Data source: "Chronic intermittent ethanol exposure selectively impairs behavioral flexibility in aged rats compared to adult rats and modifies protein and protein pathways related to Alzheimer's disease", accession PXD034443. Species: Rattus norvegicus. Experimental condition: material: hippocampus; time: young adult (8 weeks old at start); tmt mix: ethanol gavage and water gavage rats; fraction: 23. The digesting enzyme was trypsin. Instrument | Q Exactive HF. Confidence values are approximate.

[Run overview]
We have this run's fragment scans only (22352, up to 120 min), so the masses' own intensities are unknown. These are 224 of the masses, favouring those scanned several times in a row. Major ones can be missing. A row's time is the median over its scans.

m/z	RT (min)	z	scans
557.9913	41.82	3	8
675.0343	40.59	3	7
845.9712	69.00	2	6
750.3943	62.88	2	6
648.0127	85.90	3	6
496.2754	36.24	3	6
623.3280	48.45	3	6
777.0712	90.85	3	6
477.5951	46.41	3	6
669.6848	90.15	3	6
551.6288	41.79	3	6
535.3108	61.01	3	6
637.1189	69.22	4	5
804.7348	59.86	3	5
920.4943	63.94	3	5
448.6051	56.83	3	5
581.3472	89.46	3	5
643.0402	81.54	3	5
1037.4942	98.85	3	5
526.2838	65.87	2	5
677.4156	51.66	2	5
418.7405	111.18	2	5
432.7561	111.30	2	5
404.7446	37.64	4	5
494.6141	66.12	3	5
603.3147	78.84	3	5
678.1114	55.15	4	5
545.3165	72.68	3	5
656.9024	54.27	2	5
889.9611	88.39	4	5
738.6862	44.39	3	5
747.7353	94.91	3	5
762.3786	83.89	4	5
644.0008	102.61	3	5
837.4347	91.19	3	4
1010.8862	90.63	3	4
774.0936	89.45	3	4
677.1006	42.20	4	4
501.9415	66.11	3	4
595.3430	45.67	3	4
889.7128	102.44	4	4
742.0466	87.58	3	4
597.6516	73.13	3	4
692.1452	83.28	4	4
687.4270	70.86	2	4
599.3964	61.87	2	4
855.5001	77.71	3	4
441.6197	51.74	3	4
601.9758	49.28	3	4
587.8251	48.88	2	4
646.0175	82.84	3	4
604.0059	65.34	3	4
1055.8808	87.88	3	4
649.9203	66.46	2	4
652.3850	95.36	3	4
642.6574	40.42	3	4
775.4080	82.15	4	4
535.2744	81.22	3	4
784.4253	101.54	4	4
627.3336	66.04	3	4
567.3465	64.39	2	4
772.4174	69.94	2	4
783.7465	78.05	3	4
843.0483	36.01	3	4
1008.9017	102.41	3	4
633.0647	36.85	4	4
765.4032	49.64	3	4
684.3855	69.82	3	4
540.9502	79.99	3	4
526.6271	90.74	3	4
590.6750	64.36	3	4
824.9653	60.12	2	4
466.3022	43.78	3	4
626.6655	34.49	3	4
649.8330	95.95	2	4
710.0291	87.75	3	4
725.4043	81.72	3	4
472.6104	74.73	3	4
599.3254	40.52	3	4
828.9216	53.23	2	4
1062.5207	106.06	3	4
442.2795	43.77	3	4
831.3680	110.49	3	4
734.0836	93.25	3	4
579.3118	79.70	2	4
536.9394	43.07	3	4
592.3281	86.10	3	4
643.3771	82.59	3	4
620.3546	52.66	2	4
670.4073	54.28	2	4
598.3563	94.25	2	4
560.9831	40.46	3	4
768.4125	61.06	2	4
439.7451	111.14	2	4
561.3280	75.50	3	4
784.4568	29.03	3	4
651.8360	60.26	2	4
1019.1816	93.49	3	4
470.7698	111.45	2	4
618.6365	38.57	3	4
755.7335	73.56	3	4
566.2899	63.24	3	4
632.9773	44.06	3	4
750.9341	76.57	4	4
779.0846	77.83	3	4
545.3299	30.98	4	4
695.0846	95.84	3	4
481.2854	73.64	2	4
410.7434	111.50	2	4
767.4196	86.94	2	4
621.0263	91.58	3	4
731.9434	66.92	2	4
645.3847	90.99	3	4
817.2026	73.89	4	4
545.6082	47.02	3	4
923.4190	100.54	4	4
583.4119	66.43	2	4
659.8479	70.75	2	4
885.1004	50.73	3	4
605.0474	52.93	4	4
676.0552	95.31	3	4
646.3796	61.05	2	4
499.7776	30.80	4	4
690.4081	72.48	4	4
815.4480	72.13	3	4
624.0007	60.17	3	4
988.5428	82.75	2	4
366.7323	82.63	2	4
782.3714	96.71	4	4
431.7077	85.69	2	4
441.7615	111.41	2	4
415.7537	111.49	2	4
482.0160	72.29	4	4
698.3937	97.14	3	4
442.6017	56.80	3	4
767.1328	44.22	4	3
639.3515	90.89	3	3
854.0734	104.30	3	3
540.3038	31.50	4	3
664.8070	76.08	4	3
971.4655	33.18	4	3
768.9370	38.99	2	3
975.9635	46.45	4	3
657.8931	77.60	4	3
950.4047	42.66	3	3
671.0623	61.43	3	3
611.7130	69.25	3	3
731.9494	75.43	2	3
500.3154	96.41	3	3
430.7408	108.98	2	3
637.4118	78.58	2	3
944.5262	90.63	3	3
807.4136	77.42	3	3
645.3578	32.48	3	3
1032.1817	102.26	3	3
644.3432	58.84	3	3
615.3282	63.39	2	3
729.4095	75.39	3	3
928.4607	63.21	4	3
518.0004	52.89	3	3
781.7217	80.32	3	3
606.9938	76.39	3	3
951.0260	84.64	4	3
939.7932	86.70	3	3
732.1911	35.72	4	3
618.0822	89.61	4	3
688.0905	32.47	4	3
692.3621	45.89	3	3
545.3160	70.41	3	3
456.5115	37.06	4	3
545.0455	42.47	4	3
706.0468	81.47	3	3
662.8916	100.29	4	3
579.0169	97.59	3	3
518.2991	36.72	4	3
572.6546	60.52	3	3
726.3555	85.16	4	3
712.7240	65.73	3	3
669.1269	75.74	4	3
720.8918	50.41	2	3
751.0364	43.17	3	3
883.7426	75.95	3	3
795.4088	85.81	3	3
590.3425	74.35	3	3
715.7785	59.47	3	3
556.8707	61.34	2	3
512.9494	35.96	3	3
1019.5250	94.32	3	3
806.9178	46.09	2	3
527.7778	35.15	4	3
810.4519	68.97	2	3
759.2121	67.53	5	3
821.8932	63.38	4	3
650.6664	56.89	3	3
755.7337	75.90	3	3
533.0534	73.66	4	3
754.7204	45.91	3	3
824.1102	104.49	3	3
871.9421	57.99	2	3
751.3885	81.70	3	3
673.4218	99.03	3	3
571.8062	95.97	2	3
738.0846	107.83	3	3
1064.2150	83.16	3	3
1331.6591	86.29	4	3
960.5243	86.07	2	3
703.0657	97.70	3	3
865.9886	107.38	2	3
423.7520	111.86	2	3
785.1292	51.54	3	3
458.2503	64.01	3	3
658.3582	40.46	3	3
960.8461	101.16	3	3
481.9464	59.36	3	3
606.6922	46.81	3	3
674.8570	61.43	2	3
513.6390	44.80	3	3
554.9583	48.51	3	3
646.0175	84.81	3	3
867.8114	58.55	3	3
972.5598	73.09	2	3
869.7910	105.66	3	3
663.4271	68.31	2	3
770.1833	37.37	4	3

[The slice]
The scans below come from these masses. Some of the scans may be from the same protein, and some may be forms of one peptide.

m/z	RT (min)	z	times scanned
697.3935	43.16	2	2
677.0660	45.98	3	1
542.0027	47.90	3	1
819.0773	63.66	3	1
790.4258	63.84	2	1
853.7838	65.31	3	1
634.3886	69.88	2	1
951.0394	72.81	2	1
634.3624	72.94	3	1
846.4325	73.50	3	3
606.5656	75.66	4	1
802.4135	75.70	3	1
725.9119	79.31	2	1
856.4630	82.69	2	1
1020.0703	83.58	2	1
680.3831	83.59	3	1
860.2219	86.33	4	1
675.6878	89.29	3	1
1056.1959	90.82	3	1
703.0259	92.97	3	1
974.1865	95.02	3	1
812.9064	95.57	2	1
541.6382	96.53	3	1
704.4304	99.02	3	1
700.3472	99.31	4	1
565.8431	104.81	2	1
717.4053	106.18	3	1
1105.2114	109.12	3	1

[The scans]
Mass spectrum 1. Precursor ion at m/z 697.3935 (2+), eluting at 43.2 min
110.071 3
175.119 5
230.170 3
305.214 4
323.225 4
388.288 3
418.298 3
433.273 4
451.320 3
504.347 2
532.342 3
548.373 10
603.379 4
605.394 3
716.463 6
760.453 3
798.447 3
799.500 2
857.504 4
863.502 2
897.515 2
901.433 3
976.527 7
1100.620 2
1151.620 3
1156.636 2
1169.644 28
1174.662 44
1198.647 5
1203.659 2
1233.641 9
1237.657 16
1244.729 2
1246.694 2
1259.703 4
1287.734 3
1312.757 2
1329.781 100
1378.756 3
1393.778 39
Shortlist:
1. (+304.21)-QVALM(+15.99)VQER | high, 90%
What each peak is:
175.119  y1+ +R
433.273  b1+ +(+304.21)-Q
532.342  b2+ +V
603.379  b3+ +A
716.463  b4+ +L
863.502  b5+ +M(+15.99)
798.447  y7-CH4SO+
897.515  y8-CH4SO+
799.500  b5-CH4SO+
504.347  a2+
1393.778  precursor+
305.214  intact tag

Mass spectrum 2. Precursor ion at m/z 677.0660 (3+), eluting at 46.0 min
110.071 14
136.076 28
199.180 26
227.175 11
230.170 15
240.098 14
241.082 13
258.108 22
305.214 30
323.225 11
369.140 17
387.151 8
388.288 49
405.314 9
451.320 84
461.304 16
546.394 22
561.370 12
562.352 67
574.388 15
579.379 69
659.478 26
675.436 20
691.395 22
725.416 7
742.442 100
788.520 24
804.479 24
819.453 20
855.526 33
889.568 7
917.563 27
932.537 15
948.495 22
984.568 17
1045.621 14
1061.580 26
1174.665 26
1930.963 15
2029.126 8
Shortlist:
1. ILK(+304.21)EEQELYQK(+304.21) | very high, 99%
What each peak is:
451.320  y1+ +K(+304.21)
579.379  y2+ +Q
742.442  y3+ +Y
855.526  y4+ +L
984.568  y5+ +E
227.175  b2+ +IL
659.478  b3+ +K(+304.21)
788.520  b4+ +E
917.563  b5+ +E
1045.621  b6+ +Q
1174.665  b7+ +E
561.370  y2-H2O+
562.352  y2-NH3+
725.416  y3-NH3+
199.180  a2+
889.568  a5+
240.098  int(EQ-H2O)
258.108  int(EQ)
369.140  int(EEQ-H2O)
387.151  int(EEQ)
546.394  int(LK(+304.21))
675.436  int(LK(+304.21)E)
691.395  int(K(+304.21)EE)
804.479  int(LK(+304.21)EE)
819.453  int(K(+304.21)EEQ)
136.076  Imm-Y
305.214  intact tag

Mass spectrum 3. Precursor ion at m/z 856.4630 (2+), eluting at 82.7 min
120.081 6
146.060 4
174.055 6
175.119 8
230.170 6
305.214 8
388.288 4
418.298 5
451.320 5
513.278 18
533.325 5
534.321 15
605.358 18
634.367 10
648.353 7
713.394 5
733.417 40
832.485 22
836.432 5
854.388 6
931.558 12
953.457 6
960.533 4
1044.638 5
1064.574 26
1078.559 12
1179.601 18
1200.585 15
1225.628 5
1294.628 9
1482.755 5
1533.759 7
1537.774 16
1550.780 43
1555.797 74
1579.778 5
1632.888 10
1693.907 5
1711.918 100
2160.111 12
Shortlist:
1. (+304.21)-LDDTSLEFLQAR | very high, 99%
What each peak is:
175.119  y1+ +R
634.367  y5+
1064.574  y9+
1179.601  y10+ +D
1294.628  y11+ +D
418.298  b1+ +(+304.21)-L
533.325  b2+ +D
648.353  b3+ +D
836.432  b5+ +TS
1078.559  b7+ +LE
1225.628  b8+ +F
1711.918  precursor+
120.081  Imm-F
305.214  intact tag

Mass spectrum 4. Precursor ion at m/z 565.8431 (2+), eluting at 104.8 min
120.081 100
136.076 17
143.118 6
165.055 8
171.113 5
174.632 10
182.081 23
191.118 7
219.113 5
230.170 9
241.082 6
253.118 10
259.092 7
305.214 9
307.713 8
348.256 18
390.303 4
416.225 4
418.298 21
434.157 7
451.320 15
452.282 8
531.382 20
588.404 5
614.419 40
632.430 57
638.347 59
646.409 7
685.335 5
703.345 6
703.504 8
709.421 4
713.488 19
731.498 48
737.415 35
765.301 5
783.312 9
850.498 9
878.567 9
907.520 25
Shortlist:
1. (+304.21)-LLTVFAY | very high, 99%
What each peak is:
182.081  y1+ +Y
253.118  y2+ +A
418.298  b1+ +(+304.21)-L
531.382  b2+ +L
632.430  b3+ +T
731.498  b4+ +V
878.567  b5+ +F
614.419  b3-H2O+
713.488  b4-H2O+
390.303  a1+
703.504  a4+
191.118  int(FA-CO)
219.113  int(FA)
120.081  Imm-F
136.076  Imm-Y
305.214  intact tag

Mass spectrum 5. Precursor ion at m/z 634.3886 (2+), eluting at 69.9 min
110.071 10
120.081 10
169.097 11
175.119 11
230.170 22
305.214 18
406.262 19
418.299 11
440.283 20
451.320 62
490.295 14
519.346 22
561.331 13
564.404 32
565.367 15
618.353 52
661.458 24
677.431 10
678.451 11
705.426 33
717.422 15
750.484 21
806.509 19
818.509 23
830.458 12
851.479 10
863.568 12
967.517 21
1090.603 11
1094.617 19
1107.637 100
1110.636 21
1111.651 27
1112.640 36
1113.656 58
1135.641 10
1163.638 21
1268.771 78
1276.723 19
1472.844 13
Shortlist:
1. (+304.21)-IFLQVTSR | high, 90%
What each peak is:
175.119  y1+ +R
418.299  b1+ +(+304.21)-I
565.367  b2+ +F
678.451  b3+ +L
806.509  b4+ +Q
120.081  Imm-F
305.214  intact tag

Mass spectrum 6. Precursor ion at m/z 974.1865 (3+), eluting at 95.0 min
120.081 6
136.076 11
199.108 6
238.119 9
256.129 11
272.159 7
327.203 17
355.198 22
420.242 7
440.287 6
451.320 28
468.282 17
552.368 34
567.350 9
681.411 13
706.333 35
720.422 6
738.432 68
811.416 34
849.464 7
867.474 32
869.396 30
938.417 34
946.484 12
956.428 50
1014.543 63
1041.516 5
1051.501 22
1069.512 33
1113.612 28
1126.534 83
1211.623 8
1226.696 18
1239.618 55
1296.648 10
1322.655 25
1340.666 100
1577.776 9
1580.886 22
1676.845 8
Shortlist:
1. (+304.21)-DGNDYSLGLTPTGVLVFEGETK(+304.21) | very high, 99%
What each peak is:
451.320  y1+ +K(+304.21)
552.368  y2+ +T
681.411  y3+ +E
738.432  y4+ +G
867.474  y5+ +E
1014.543  y6+ +F
1113.612  y7+ +V
1226.696  y8+ +L
1580.886  y12+
420.242  b1+ +(+304.21)-D
706.333  b4+ +GND
869.396  b5+ +Y
956.428  b6+ +S
1069.512  b7+ +L
1126.534  b8+ +G
1239.618  b9+ +L
1340.666  b10+ +T
720.422  y4-H2O+
849.464  y5-H2O+
938.417  b6-H2O+
1051.501  b7-H2O+
1322.655  b10-H2O+
1577.776  b13-H2O+
1676.845  b14-H2O+
1041.516  a7+
1211.623  a9+
199.108  int(TP)
238.119  int(PTG-H2O)
256.129  int(PTG)
272.159  int(GLT)
355.198  int(PTGV)
468.282  int(PTGVL)
567.350  int(PTGVLV)
120.081  Imm-F
136.076  Imm-Y

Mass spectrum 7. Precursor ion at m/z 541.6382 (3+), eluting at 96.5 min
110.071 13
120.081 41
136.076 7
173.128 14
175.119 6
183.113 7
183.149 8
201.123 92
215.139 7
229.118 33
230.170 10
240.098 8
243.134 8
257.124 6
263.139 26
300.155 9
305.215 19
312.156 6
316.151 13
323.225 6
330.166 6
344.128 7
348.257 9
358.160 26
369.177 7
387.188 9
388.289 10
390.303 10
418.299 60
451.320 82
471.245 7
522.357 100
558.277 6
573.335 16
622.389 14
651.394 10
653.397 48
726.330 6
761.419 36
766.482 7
Shortlist:
1. DLEISIDALMAK(+304.21) | very high, 99%
What each peak is:
451.320  y1+ +K(+304.21)
522.357  y2+ +A
653.397  y3+ +M
766.482  y4+ +L
229.118  b2+ +DL
358.160  b3+ +E
471.245  b4+ +I
558.277  b5+ +S
201.123  a2+
330.166  a3+
215.139  int(LE-CO)
243.134  int(LE)
300.155  int(IDA)
316.151  int(SID)
387.188  int(SIDA)
305.215  intact tag

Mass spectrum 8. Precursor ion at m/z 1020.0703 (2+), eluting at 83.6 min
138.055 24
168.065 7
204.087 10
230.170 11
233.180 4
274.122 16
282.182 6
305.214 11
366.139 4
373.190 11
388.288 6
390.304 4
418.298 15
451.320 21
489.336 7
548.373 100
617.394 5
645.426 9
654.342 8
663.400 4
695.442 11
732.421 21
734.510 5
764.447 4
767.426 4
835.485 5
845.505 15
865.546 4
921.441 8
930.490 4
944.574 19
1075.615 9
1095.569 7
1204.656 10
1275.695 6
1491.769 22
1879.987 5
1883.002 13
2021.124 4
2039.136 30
Shortlist:
1. (+304.21)-LAQDLVMEATDPK(+304.21) | very high, 99%
What each peak is:
451.320  y1+ +K(+304.21)
548.373  y2+ +P
663.400  y3+ +D
764.447  y4+ +T
835.485  y5+ +A
1095.569  y7+ +ME
418.298  b1+ +(+304.21)-L
489.336  b2+ +A
617.394  b3+ +Q
732.421  b4+ +D
845.505  b5+ +L
944.574  b6+ +V
1075.615  b7+ +M
1204.656  b8+ +E
1275.695  b9+ +A
1491.769  b11+ +TD
390.304  a1+
2039.136  precursor+
305.214  intact tag

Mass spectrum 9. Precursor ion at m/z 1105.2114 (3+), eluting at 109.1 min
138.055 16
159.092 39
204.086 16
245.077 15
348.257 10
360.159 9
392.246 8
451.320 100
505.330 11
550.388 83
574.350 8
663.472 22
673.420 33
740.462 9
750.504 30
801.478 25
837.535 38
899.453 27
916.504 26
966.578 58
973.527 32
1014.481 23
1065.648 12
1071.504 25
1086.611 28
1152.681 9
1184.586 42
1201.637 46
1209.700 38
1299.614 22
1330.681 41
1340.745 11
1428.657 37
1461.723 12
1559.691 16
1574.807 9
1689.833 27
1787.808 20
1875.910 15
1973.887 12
Shortlist:
1. (+304.21)-SLS(+79.97)VQDGLDEMLDWMGSVESSLVK(+304.21) | very high, 98%
What each peak is:
451.320  y1+ +K(+304.21)
550.388  y2+ +V
663.472  y3+ +L
750.504  y4+ +S
837.535  y5+ +S
966.578  y6+ +E
1065.648  y7+ +V
1152.681  y8+ +S
1209.700  y9+ +G
1340.745  y10+ +M
392.246  b1+ +(+304.21)-S
505.330  b2+ +L
899.453  b5+ +S(+79.97)VQ
1014.481  b6+ +D
1071.504  b7+ +G
1184.586  b8+ +L
1299.614  b9+ +D
1428.657  b10+ +E
1559.691  b11+ +M
1787.808  b13+ +LD
1973.887  b14+ +W
574.350  b3-H3PO4+
673.420  b4-H3PO4+
801.478  b5-H3PO4+
916.504  b6-H3PO4+
973.527  b7-H3PO4+
1086.611  b8-H3PO4+
1201.637  b9-H3PO4+
1330.681  b10-H3PO4+
1574.807  b12-H3PO4+
1689.833  b13-H3PO4+
1875.910  b14-H3PO4+
245.077  int(DE)
360.159  int(MLD)
159.092  Imm-W

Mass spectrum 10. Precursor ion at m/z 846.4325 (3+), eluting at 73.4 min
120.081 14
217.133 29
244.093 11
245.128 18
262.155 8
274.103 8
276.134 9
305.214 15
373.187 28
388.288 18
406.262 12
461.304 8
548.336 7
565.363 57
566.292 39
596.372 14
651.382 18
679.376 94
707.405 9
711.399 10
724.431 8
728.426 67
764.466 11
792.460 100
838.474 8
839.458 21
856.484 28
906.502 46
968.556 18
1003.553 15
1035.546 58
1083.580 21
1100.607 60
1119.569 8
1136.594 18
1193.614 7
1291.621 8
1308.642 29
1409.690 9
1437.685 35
Shortlist:
1. (+304.21)-TC(+57.02)LLNETGDEPFQYK(+304.21)N | very high, 99%
What each peak is:
565.363  y2+ +K(+304.21)N
728.426  y3+ +Y
856.484  y4+ +Q
1003.553  y5+ +F
1100.607  y6+ +P
406.262  b1+ +(+304.21)-T
566.292  b2+ +C(+57.02)
679.376  b3+ +L
792.460  b4+ +L
906.502  b5+ +N
1035.546  b6+ +E
1136.594  b7+ +T
1193.614  b8+ +G
1308.642  b9+ +D
1437.685  b10+ +E
548.336  y2-NH3+
711.399  y3-NH3+
838.474  y4-H2O+
839.458  y4-NH3+
1083.580  y6-NH3+
1119.569  b7-NH3+
1291.621  b9-NH3+
651.382  a3+
764.466  a4+
1409.690  a10+
217.133  int(PF-CO)
244.093  int(NE)
245.128  int(PF)
274.103  int(TGD)
276.134  int(FQ)
373.187  int(PFQ)
596.372  int(YK(+304.21))
724.431  int(QYK(+304.21))
968.556  int(PFQYK(+304.21))
120.081  Imm-F
305.214  intact tag

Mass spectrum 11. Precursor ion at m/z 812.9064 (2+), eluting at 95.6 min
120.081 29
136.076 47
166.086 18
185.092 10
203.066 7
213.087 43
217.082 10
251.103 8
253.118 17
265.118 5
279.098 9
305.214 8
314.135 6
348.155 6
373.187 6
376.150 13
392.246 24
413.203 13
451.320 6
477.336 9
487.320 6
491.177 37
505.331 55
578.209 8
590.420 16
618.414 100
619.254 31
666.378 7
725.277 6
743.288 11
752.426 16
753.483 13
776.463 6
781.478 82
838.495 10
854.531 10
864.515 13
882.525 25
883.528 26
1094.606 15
Shortlist:
1. (+304.21)-SLIYTPDYDSF | very high, 99%
What each peak is:
166.086  y1+ +F
253.118  y2+ +S
743.288  y6+
392.246  b1+ +(+304.21)-S
505.331  b2+ +L
618.414  b3+ +I
781.478  b4+ +Y
882.525  b5+ +T
1094.606  b7+ +PD
725.277  y6-H2O+
487.320  b2-H2O+
864.515  b5-H2O+
477.336  a2+
590.420  a3+
753.483  a4+
854.531  a5+
185.092  int(PD-CO)
203.066  int(DS)
213.087  int(PD)
251.103  int(DY-CO)
265.118  int(YT)
279.098  int(DY)
314.135  int(TPD)
376.150  int(PDY)
491.177  int(PDYD)
578.209  int(PDYDS)
120.081  Imm-F
136.076  Imm-Y
305.214  intact tag
883.528  b5+ M+1

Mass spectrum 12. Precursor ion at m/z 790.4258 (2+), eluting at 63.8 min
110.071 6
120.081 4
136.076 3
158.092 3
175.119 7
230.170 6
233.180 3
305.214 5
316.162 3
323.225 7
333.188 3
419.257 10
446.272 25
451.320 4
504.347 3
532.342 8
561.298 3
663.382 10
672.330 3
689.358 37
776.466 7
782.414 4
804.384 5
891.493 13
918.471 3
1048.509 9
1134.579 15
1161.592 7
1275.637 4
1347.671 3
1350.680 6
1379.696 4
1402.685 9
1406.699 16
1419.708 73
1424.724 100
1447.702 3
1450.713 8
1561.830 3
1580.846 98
Shortlist:
1. (+304.21)-NIMLDQDITGR | very high, 99%
What each peak is:
175.119  y1+ +R
333.188  y3+ +TG
446.272  y4+ +I
561.298  y5+ +D
689.358  y6+ +Q
804.384  y7+ +D
1048.509  y9+ +ML
1161.592  y10+ +I
419.257  b1+ +(+304.21)-N
532.342  b2+ +I
663.382  b3+ +M
776.466  b4+ +L
891.493  b5+ +D
1134.579  b7+ +QD
158.092  y1-NH3+
316.162  y3-NH3+
672.330  y6-NH3+
504.347  a2+
305.214  intact tag

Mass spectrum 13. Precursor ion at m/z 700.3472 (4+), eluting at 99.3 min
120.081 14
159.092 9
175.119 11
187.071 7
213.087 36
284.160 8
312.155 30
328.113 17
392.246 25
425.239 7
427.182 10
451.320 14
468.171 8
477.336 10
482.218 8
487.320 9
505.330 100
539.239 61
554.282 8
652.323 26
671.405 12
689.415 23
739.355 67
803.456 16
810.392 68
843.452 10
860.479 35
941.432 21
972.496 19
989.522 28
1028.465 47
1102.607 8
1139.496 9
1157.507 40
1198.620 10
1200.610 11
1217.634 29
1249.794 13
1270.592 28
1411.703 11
Shortlist:
1. (+304.21)-SLPSNGELDPDVLESMASLGC(+57.02)FR | very high, 99%
What each peak is:
175.119  y1+ +R
482.218  y3+ +C(+57.02)F
539.239  y4+ +G
652.323  y5+ +L
739.355  y6+ +S
810.392  y7+ +A
941.432  y8+ +M
1028.465  y9+ +S
1157.507  y10+ +E
1270.592  y11+ +L
392.246  b1+ +(+304.21)-S
505.330  b2+ +L
689.415  b4+ +PS
803.456  b5+ +N
860.479  b6+ +G
989.522  b7+ +E
1102.607  b8+ +L
1217.634  b9+ +D
1139.496  y10-H2O+
487.320  b2-H2O+
671.405  b4-H2O+
843.452  b6-NH3+
972.496  b7-NH3+
1200.610  b9-NH3+
1411.703  b11-H2O+
477.336  a2+
187.071  int(GE)
213.087  int(DP)
312.155  int(PDV)
328.113  int(DPD)
425.239  int(PDVL)
427.182  int(DPDV)
554.282  int(PDVLE)
120.081  Imm-F

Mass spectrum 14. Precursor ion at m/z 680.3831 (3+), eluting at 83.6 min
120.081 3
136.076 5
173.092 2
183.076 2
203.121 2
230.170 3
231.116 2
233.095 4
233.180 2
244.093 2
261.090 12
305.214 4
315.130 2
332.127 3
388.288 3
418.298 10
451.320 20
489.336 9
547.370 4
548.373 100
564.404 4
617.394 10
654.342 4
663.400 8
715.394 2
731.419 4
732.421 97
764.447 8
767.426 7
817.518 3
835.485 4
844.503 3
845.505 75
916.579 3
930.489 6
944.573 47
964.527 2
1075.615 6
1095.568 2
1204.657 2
Same neutral mass as scan 8, at another charge and at about the same time. Shared peaks include scan 8's b7+, b8+, y1+, y2+, y3+, y4+, y5+ and y7+.
Shortlist:
1. (+304.21)-LAQDLVMEATDPK(+304.21) | very high, 99%
What each peak is:
451.320  y1+ +K(+304.21)
548.373  y2+ +P
663.400  y3+ +D
764.447  y4+ +T
835.485  y5+ +A
964.527  y6+ +E
1095.568  y7+ +M
418.298  b1+ +(+304.21)-L
489.336  b2+ +A
617.394  b3+ +Q
732.421  b4+ +D
845.505  b5+ +L
944.573  b6+ +V
1075.615  b7+ +M
1204.657  b8+ +E
715.394  b4-NH3+
916.579  a6+
173.092  int(AT)
203.121  int(VM-CO)
231.116  int(VM)
233.095  int(ME-CO)
244.093  int(QD)
261.090  int(ME)
315.130  int(AQD)
332.127  int(MEA)
305.214  intact tag

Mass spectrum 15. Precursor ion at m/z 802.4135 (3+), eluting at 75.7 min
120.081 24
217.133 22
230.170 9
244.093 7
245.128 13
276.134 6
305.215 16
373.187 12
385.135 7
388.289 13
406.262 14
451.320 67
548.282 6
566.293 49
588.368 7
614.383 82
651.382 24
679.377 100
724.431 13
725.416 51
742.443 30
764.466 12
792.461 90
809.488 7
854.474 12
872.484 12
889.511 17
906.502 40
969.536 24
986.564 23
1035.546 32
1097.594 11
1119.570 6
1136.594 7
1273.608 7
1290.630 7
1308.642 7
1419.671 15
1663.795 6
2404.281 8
Relative to scan 10, the neutral mass is about 132.06 Da lighter. Recurring here: that scan's b1+, b2+, b3+, b4+, b5+, b6+, b7+ and b9+.
Shortlist:
1. (+304.21)-TC(+57.02)LLNETGDE(-18.01)PFQYK(+304.21) | low, 55%
2. (+304.21)-TC(+57.02)LLNETGD(-18.01)EPFQYK(+304.21) | very low, 30%
Localization is not certain.
What each peak is (best match):
451.320  y1+ +K(+304.21)
614.383  y2+ +Y
742.443  y3+ +Q
889.511  y4+ +F
986.564  y5+ +P
1097.594  y6+ +E(-18.01)
406.262  b1+ +(+304.21)-T
566.293  b2+ +C(+57.02)
679.377  b3+ +L
792.461  b4+ +L
906.502  b5+ +N
1035.546  b6+ +E
1136.594  b7+ +T
1308.642  b9+ +GD
1419.671  b10+ +E(-18.01)
1663.795  b12+ +PF
724.431  y3-H2O+
725.416  y3-NH3+
872.484  y4-NH3+
969.536  y5-NH3+
548.282  b2-H2O+
1119.570  b7-NH3+
1290.630  b9-H2O+
651.382  a3+
764.466  a4+
217.133  int(PF-CO)
244.093  int(NE)
245.128  int(PF)
276.134  int(FQ)
373.187  int(PFQ)
385.135  int(TGDE(-18.01))
120.081  Imm-F
305.215  intact tag

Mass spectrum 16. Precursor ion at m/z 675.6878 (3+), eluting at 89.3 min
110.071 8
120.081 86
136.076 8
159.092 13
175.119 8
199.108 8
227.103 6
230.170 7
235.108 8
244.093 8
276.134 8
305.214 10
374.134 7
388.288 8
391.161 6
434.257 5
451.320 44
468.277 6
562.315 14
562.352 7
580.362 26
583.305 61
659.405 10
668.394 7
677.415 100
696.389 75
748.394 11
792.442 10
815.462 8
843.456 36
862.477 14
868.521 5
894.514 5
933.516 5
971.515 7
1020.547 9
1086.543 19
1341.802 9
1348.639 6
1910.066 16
Shortlist:
1. (+304.21)-YDIFQDFDPEK(+304.21) | very high, 99%
What each peak is:
451.320  y1+ +K(+304.21)
580.362  y2+ +E
677.415  y3+ +P
792.442  y4+ +D
468.277  b1+ +(+304.21)-Y
583.305  b2+ +D
696.389  b3+ +I
843.456  b4+ +F
971.515  b5+ +Q
1086.543  b6+ +D
1348.639  b8+ +FD
562.352  y2-H2O+
659.405  y3-H2O+
668.394  a3+
815.462  a4+
199.108  int(PE-CO)
227.103  int(PE)
244.093  int(QD)
276.134  int(FQ)
391.161  int(FQD)
120.081  Imm-F
136.076  Imm-Y
305.214  intact tag

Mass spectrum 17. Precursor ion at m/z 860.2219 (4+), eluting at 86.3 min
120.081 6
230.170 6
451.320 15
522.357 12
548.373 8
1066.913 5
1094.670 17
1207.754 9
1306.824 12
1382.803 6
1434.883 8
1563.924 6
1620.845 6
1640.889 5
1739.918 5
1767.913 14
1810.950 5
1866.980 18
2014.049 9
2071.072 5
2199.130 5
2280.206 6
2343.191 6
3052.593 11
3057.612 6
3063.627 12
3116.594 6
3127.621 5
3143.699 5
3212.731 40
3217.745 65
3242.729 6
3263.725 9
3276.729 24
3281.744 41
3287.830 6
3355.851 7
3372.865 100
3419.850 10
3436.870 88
Shortlist:
1. (+304.21)-K(+304.21)LEDLVQESM(+15.99)EEK(+304.21)EELLQYR | high, 90%
What each peak is:
1382.803  y8+
1640.889  y10+ +EE
1094.670  b4+
1207.754  b5+ +L
1306.824  b6+ +V
1434.883  b7+ +Q
1563.924  b8+ +E
1810.950  y12-CH4SO+
2280.206  y16-CH4SO+

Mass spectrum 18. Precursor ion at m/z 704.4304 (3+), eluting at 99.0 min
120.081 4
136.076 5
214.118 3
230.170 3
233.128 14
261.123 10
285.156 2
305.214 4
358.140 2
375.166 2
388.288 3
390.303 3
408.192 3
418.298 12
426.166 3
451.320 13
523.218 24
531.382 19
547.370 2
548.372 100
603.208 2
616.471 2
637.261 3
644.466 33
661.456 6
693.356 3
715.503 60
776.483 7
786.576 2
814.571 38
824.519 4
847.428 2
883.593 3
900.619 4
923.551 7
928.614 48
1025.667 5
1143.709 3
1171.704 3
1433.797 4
Shortlist:
1. (+304.21)-ILIAVNPYFDIPK(+304.21) | very high, 99%
What each peak is:
451.320  y1+ +K(+304.21)
548.372  y2+ +P
661.456  y3+ +I
776.483  y4+ +D
923.551  y5+ +F
418.298  b1+ +(+304.21)-I
531.382  b2+ +L
644.466  b3+ +I
715.503  b4+ +A
814.571  b5+ +V
928.614  b6+ +N
1025.667  b7+ +P
1171.704  b8-NH3+
1433.797  b10-NH3+
390.303  a1+
616.471  a3+
786.576  a5+
900.619  a6+
214.118  int(VN)
233.128  int(PY-CO)
261.123  int(PY)
285.156  int(AVN)
375.166  int(NPY)
408.192  int(PYF)
426.166  int(YFD)
523.218  int(PYFD)
120.081  Imm-F
136.076  Imm-Y
305.214  intact tag

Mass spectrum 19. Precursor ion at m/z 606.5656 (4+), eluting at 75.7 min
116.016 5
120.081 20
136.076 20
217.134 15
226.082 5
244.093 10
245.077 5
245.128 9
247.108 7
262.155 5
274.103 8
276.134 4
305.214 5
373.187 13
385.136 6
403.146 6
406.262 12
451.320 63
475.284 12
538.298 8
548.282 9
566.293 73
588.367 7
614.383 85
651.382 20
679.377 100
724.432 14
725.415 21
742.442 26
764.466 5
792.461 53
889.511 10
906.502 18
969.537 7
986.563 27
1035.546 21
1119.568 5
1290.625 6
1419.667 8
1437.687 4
Relative to scan 10, the neutral mass is about 114.04 Da lighter. Recurring here: scan 10's b1+, b2+, b3+, b4+, b5+, b6+ and b10+. Moved by the same mass: that scan's y2+ to 451.320 (y1+ here), y3+ to 614.383 (y2+ here), y4+ to 742.442 (y3+ here), y5+ to 889.511 (y4+ here), y6+ to 986.563 (y5+ here).
Shortlist:
1. (+304.21)-TC(+57.02)LLNETGDEPFQYK(+304.21) | very high, 99%
What each peak is:
451.320  y1+ +K(+304.21)
614.383  y2+ +Y
742.442  y3+ +Q
889.511  y4+ +F
986.563  y5+ +P
406.262  b1+ +(+304.21)-T
566.293  b2+ +C(+57.02)
679.377  b3+ +L
792.461  b4+ +L
906.502  b5+ +N
1035.546  b6+ +E
1437.687  b10+
724.432  y3-H2O+
725.415  y3-NH3+
969.537  y5-NH3+
548.282  b2-H2O+
1119.568  b7-NH3+
1290.625  b9-H2O+
1419.667  b10-H2O+
538.298  a2+
651.382  a3+
764.466  a4+
217.134  int(PF-CO)
226.082  int(NE-H2O)
244.093  int(NE)
245.077  int(DE)
245.128  int(PF)
274.103  int(TGD)
276.134  int(FQ)
373.187  int(PFQ)
403.146  int(ETGD)
120.081  Imm-F
136.076  Imm-Y
305.214  intact tag

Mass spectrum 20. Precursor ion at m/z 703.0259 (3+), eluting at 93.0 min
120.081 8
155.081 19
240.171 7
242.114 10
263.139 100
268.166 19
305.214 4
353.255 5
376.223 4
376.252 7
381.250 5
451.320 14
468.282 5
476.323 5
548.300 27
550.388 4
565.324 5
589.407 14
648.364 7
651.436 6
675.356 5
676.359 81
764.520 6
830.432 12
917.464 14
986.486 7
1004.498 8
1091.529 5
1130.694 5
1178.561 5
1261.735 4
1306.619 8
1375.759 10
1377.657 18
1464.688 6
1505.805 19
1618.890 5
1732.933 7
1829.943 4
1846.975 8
Shortlist:
1. (+304.21)-AGDQPGSSSSQASPGLLPF | very high, 99%
What each peak is:
263.139  y2+ +PF
376.223  y3+ +L
376.252  b1+ +(+304.21)-A
548.300  b3+ +GD
676.359  b4+ +Q
830.432  b6+ +PG
917.464  b7+ +S
1004.498  b8+ +S
1091.529  b9+ +S
1178.561  b10+ +S
1306.619  b11+ +Q
1377.657  b12+ +A
1464.688  b13+ +S
986.486  b8-H2O+
648.364  a4+
155.081  int(PG)
242.114  int(PGS)
268.166  int(PGL)
381.250  int(PGLL)
120.081  Imm-F
305.214  intact tag

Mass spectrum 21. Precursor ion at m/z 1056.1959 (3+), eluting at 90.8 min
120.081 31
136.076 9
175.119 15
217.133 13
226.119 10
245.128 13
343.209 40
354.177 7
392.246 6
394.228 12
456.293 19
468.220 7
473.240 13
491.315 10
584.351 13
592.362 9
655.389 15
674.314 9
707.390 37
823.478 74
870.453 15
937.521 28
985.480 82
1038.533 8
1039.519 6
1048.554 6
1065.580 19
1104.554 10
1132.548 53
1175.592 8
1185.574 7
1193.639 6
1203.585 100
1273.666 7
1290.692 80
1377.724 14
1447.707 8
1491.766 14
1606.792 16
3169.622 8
Shortlist:
1. (+304.21)-SVTDYDFAPFLN(+0.98)NSPQQNPAAQLPAR | high, 95%
What each peak is:
175.119  y1+ +R
343.209  y3+ +PA
456.293  y4+ +L
584.351  y5+ +Q
655.389  y6+ +A
823.478  y8+ +PA
937.521  y9+ +N
1065.580  y10+ +Q
1193.639  y11+ +Q
1290.692  y12+ +P
1377.724  y13+ +S
1491.766  y14+ +N
1606.792  y15+ +N(+0.98)
392.246  b1+ +(+304.21)-S
491.315  b2+ +V
592.362  b3+ +T
707.390  b4+ +D
870.453  b5+ +Y
985.480  b6+ +D
1132.548  b7+ +F
1203.585  b8+ +A
1447.707  b10+ +PF
1048.554  y10-NH3+
1273.666  y12-NH3+
1185.574  b8-H2O+
1104.554  a7+
1175.592  a8+
217.133  int(PF-CO)
226.119  int(PQ)
245.128  int(PF)
354.177  int(PQQ)
468.220  int(PQQN)
473.240  int(PFLN(+0.98))
674.314  int(PFLN(+0.98)NS)
120.081  Imm-F
136.076  Imm-Y

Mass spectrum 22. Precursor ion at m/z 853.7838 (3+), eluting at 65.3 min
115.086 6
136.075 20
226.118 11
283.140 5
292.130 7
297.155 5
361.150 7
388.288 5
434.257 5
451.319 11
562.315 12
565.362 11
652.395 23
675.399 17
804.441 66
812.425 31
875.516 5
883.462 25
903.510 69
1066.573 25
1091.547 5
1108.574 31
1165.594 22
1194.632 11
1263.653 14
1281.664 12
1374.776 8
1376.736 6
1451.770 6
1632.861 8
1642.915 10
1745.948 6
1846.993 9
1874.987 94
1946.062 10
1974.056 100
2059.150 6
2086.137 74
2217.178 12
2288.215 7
Shortlist:
1. (+304.21)-EQLEVYQSLGPQAC(+57.02)SNK(+304.21) | very high, 99%
What each peak is:
451.319  y1+ +K(+304.21)
565.362  y2+ +N
652.395  y3+ +S
812.425  y4+ +C(+57.02)
883.462  y5+ +A
1108.574  y7+ +PQ
1165.594  y8+ +G
434.257  b1+ +(+304.21)-E
562.315  b2+ +Q
675.399  b3+ +L
804.441  b4+ +E
903.510  b5+ +V
1066.573  b6+ +Y
1194.632  b7+ +Q
1281.664  b8+ +S
1451.770  b10+ +LG
1091.547  y7-NH3+
1263.653  b8-H2O+
1376.736  b9-H2O+
875.516  a5+
226.118  int(PQ)
283.140  int(GPQ)
292.130  int(YQ)
297.155  int(PQA)
136.075  Imm-Y

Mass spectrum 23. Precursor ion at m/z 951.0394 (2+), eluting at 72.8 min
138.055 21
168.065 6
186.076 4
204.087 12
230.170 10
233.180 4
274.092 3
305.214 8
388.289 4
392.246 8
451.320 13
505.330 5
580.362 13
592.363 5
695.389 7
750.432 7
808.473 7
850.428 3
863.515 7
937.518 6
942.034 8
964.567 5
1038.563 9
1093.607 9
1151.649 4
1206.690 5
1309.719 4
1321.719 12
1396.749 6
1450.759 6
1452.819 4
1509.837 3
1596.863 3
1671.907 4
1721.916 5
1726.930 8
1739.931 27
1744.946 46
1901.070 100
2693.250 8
Shortlist:
1. (+304.21)-SLSGTLTELDEK(+304.21) | very high, 99%
What each peak is:
451.320  y1+ +K(+304.21)
580.362  y2+ +E
695.389  y3+ +D
808.473  y4+ +L
937.518  y5+ +E
1038.563  y6+ +T
1151.649  y7+ +L
1309.719  y9+ +GT
1396.749  y10+ +S
1509.837  y11+ +L
392.246  b1+ +(+304.21)-S
505.330  b2+ +L
592.363  b3+ +S
750.432  b5+ +GT
863.515  b6+ +L
964.567  b7+ +T
1093.607  b8+ +E
1206.690  b9+ +L
1321.719  b10+ +D
1450.759  b11+ +E
942.034  precursor-H2O++
1901.070  precursor+
305.214  intact tag

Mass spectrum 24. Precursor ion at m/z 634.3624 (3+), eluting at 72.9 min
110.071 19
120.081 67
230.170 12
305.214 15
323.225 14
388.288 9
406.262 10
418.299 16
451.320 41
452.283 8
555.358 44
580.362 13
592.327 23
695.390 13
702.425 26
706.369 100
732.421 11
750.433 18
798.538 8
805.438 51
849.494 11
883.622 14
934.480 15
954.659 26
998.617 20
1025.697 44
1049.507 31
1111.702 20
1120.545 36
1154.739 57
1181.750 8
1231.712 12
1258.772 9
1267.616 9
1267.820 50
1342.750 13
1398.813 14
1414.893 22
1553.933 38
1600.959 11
The same neutral mass as scan 23, in a different charge state and at about the same time. Recurring here: scan 23's b5+, y1+, y2+ and y3+.
Shortlist:
1. (+304.21)-SLSGTLTELDEK(+304.21) | high, 90%
What each peak is:
451.320  y1+ +K(+304.21)
580.362  y2+ +E
695.390  y3+ +D
750.433  b5+
732.421  b5-H2O+
305.214  intact tag

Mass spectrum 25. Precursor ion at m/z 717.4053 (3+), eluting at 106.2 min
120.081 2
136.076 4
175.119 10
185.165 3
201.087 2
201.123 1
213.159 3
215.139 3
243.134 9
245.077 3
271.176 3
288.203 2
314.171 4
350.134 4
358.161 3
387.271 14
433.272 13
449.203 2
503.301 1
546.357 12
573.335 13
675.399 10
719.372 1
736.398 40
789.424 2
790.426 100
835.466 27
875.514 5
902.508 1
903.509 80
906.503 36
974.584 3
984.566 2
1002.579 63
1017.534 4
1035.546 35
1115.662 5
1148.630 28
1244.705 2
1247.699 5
Shortlist:
1. (+304.21)-QLEDLVIEAVYADVLR | very high, 99%
What each peak is:
175.119  y1+ +R
288.203  y2+ +L
387.271  y3+ +V
573.335  y5+ +AD
736.398  y6+ +Y
835.466  y7+ +V
906.503  y8+ +A
1035.546  y9+ +E
1148.630  y10+ +I
1247.699  y11+ +V
433.272  b1+ +(+304.21)-Q
546.357  b2+ +L
675.399  b3+ +E
790.426  b4+ +D
903.509  b5+ +L
1002.579  b6+ +V
1115.662  b7+ +I
1244.705  b8+ +E
271.176  y2-NH3+
719.372  y6-NH3+
1017.534  y9-H2O+
984.566  b6-H2O+
875.514  a5+
974.584  a6+
185.165  int(LV-CO)
201.087  int(EA)
213.159  int(LV)
215.139  int(LE-CO)
243.134  int(LE)
245.077  int(ED)
314.171  int(IEA)
350.134  int(YAD)
358.161  int(LED)
449.203  int(VYAD)
136.076  Imm-Y

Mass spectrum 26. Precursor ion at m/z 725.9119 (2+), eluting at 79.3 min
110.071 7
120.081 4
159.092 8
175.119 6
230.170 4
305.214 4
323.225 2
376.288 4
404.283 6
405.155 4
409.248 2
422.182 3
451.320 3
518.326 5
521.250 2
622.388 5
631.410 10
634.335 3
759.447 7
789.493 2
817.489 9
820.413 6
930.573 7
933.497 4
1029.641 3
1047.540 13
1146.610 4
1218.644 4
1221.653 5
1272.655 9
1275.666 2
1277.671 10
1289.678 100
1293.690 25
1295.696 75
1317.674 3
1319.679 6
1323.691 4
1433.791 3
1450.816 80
Shortlist:
1. (+304.21)-VNLWLVC(+57.02)SR | very high, 99%
What each peak is:
175.119  y1+ +R
422.182  y3+ +C(+57.02)S
521.250  y4+ +V
634.335  y5+ +L
820.413  y6+ +W
933.497  y7+ +L
1047.540  y8+ +N
404.283  b1+ +(+304.21)-V
518.326  b2+ +N
631.410  b3+ +L
817.489  b4+ +W
930.573  b5+ +L
1029.641  b6+ +V
405.155  y3-NH3+
376.288  a1+
789.493  a4+
1450.816  precursor+
159.092  Imm-W
305.214  intact tag

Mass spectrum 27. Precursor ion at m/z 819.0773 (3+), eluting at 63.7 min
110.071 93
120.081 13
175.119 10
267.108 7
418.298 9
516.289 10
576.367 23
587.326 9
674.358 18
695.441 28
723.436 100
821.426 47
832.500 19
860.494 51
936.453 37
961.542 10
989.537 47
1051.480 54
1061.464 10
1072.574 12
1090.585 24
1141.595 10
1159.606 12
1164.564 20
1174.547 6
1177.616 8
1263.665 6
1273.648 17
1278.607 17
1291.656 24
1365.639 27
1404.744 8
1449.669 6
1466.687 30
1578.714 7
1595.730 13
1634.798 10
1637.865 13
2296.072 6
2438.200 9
Shortlist:
1. (+304.21)-LTGFHETSNIN(+0.98)DFSAGVANR | very high, 99%
What each peak is:
175.119  y1+ +R
516.289  y5+
587.326  y6+ +A
674.358  y7+ +S
821.426  y8+ +F
936.453  y9+ +D
1051.480  y10+ +N(+0.98)
1164.564  y11+ +I
1278.607  y12+ +N
1365.639  y13+ +S
1466.687  y14+ +T
1595.730  y15+ +E
418.298  b1+ +(+304.21)-L
576.367  b3+ +TG
723.436  b4+ +F
860.494  b5+ +H
989.537  b6+ +E
1090.585  b7+ +T
1177.616  b8+ +S
1291.656  b9+ +N
1404.744  b10+ +I
1634.798  b12+ +N(+0.98)D
1449.669  y14-NH3+
1578.714  y15-NH3+
1072.574  b7-H2O+
1159.606  b8-H2O+
1273.648  b9-H2O+
695.441  a4+
832.500  a5+
961.542  a6+
1263.665  a9+
267.108  int(HE)
110.071  Imm-H
120.081  Imm-F

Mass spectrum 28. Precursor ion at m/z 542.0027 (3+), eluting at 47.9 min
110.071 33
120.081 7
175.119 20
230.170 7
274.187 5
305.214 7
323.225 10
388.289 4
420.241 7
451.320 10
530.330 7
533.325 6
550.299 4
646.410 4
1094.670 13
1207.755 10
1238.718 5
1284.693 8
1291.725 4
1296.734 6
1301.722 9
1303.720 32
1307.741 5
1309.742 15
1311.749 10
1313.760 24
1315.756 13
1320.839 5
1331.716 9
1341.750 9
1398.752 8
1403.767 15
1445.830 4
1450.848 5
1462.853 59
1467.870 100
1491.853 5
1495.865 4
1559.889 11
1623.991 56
Shortlist:
1. (+304.21)-EK(+304.21)VELLER | moderate, 80%
What each peak is:
175.119  y1+ +R
530.330  y4+ +LLE
1094.670  b4+
1207.755  b5+ +L
1320.839  b6+ +L
1623.991  precursor+
305.214  intact tag

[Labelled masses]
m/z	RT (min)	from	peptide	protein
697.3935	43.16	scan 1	(+304.21)-QVALM(+15.99)VQER	Aldh7a1
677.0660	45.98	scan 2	ILK(+304.21)EEQELYQK(+304.21)	Myo6
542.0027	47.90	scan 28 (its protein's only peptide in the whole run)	(+304.21)-EK(+304.21)VELLER (uncertain)	Mtcl1, if the peptide is right (rests on one peptide)
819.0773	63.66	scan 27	(+304.21)-LTGFHETSNIN(+0.98)DFSAGVANR	Glul
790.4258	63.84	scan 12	(+304.21)-NIMLDQDITGR	Dst
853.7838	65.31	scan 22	(+304.21)-EQLEVYQSLGPQAC(+57.02)SNK(+304.21)	Dst
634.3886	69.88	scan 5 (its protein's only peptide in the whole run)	(+304.21)-IFLQVTSR	Tbcc (rests on one peptide)
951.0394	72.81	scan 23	(+304.21)-SLSGTLTELDEK(+304.21)	Dst
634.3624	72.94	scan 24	(+304.21)-SLSGTLTELDEK(+304.21)	Dst
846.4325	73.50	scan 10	(+304.21)-TC(+57.02)LLNETGDEPFQYK(+304.21)N	Glul
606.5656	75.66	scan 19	(+304.21)-TC(+57.02)LLNETGDEPFQYK(+304.21)	Glul
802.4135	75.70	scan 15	(+304.21)-TC(+57.02)LLNETGDE(-18.01)PFQYK(+304.21) (site uncertain)	Glul
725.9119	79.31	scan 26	(+304.21)-VNLWLVC(+57.02)SR	Myo6
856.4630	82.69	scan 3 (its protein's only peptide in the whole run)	(+304.21)-LDDTSLEFLQAR	Fbxl4 (rests on one peptide)
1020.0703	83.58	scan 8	(+304.21)-LAQDLVMEATDPK(+304.21)	Dst
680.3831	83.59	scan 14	(+304.21)-LAQDLVMEATDPK(+304.21)	Dst
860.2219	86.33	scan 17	(+304.21)-K(+304.21)LEDLVQESM(+15.99)EEK(+304.21)EELLQYR	Dst
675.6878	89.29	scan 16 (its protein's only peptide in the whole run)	(+304.21)-YDIFQDFDPEK(+304.21)	Dync2li1 (rests on one peptide)
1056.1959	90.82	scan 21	(+304.21)-SVTDYDFAPFLN(+0.98)NSPQQNPAAQLPAR	Myo6
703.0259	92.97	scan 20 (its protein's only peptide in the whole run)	(+304.21)-AGDQPGSSSSQASPGLLPF	Wdr81 (rests on one peptide)
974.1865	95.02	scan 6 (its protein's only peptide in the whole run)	(+304.21)-DGNDYSLGLTPTGVLVFEGETK(+304.21)	Epb41l5 (rests on one peptide)
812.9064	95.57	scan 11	(+304.21)-SLIYTPDYDSF	Me3
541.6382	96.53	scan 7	DLEISIDALMAK(+304.21)	Myo6
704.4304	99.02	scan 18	(+304.21)-ILIAVNPYFDIPK(+304.21)	Myo6
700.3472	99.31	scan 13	(+304.21)-SLPSNGELDPDVLESMASLGC(+57.02)FR	Brsk1
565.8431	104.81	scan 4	(+304.21)-LLTVFAY	Cops7a
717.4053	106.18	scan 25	(+304.21)-QLEDLVIEAVYADVLR	Cops7a
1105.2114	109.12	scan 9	(+304.21)-SLS(+79.97)VQDGLDEMLDWMGSVESSLVK(+304.21)	Dst

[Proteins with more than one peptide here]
- Scans 2, 7, 18, 21 and 26: 5 peptides of Unconventional myosin-VI (Myo6, A0A8I6ACM8). These scans cover residues 93-105, 488-498, 784-792, 873-884 and 1142-1167 of its 1294 residues.
- Scans 4 and 25: 2 peptides of COP9 signalosome subunit 7A (Cops7a, G3V8Z9). These scans cover residues 85-91 and 146-161 of its 294 residues.
- Scans 8, 9, 12, 14, 17, 22, 23 and 24: 6 peptides of Dystonin (Dst, A0ABK0LDQ5). These scans cover residues 1020-1039, 4253-4276, 4294-4304, 4841-4852, 5177-5193 and 5218-5230 of its 7678 residues.
- Scans 10, 15, 19 and 27: 3 peptides of Glutamine synthetase (Glul, P09606). These scans cover residues 300-319 and 358-373 of its 373 residues.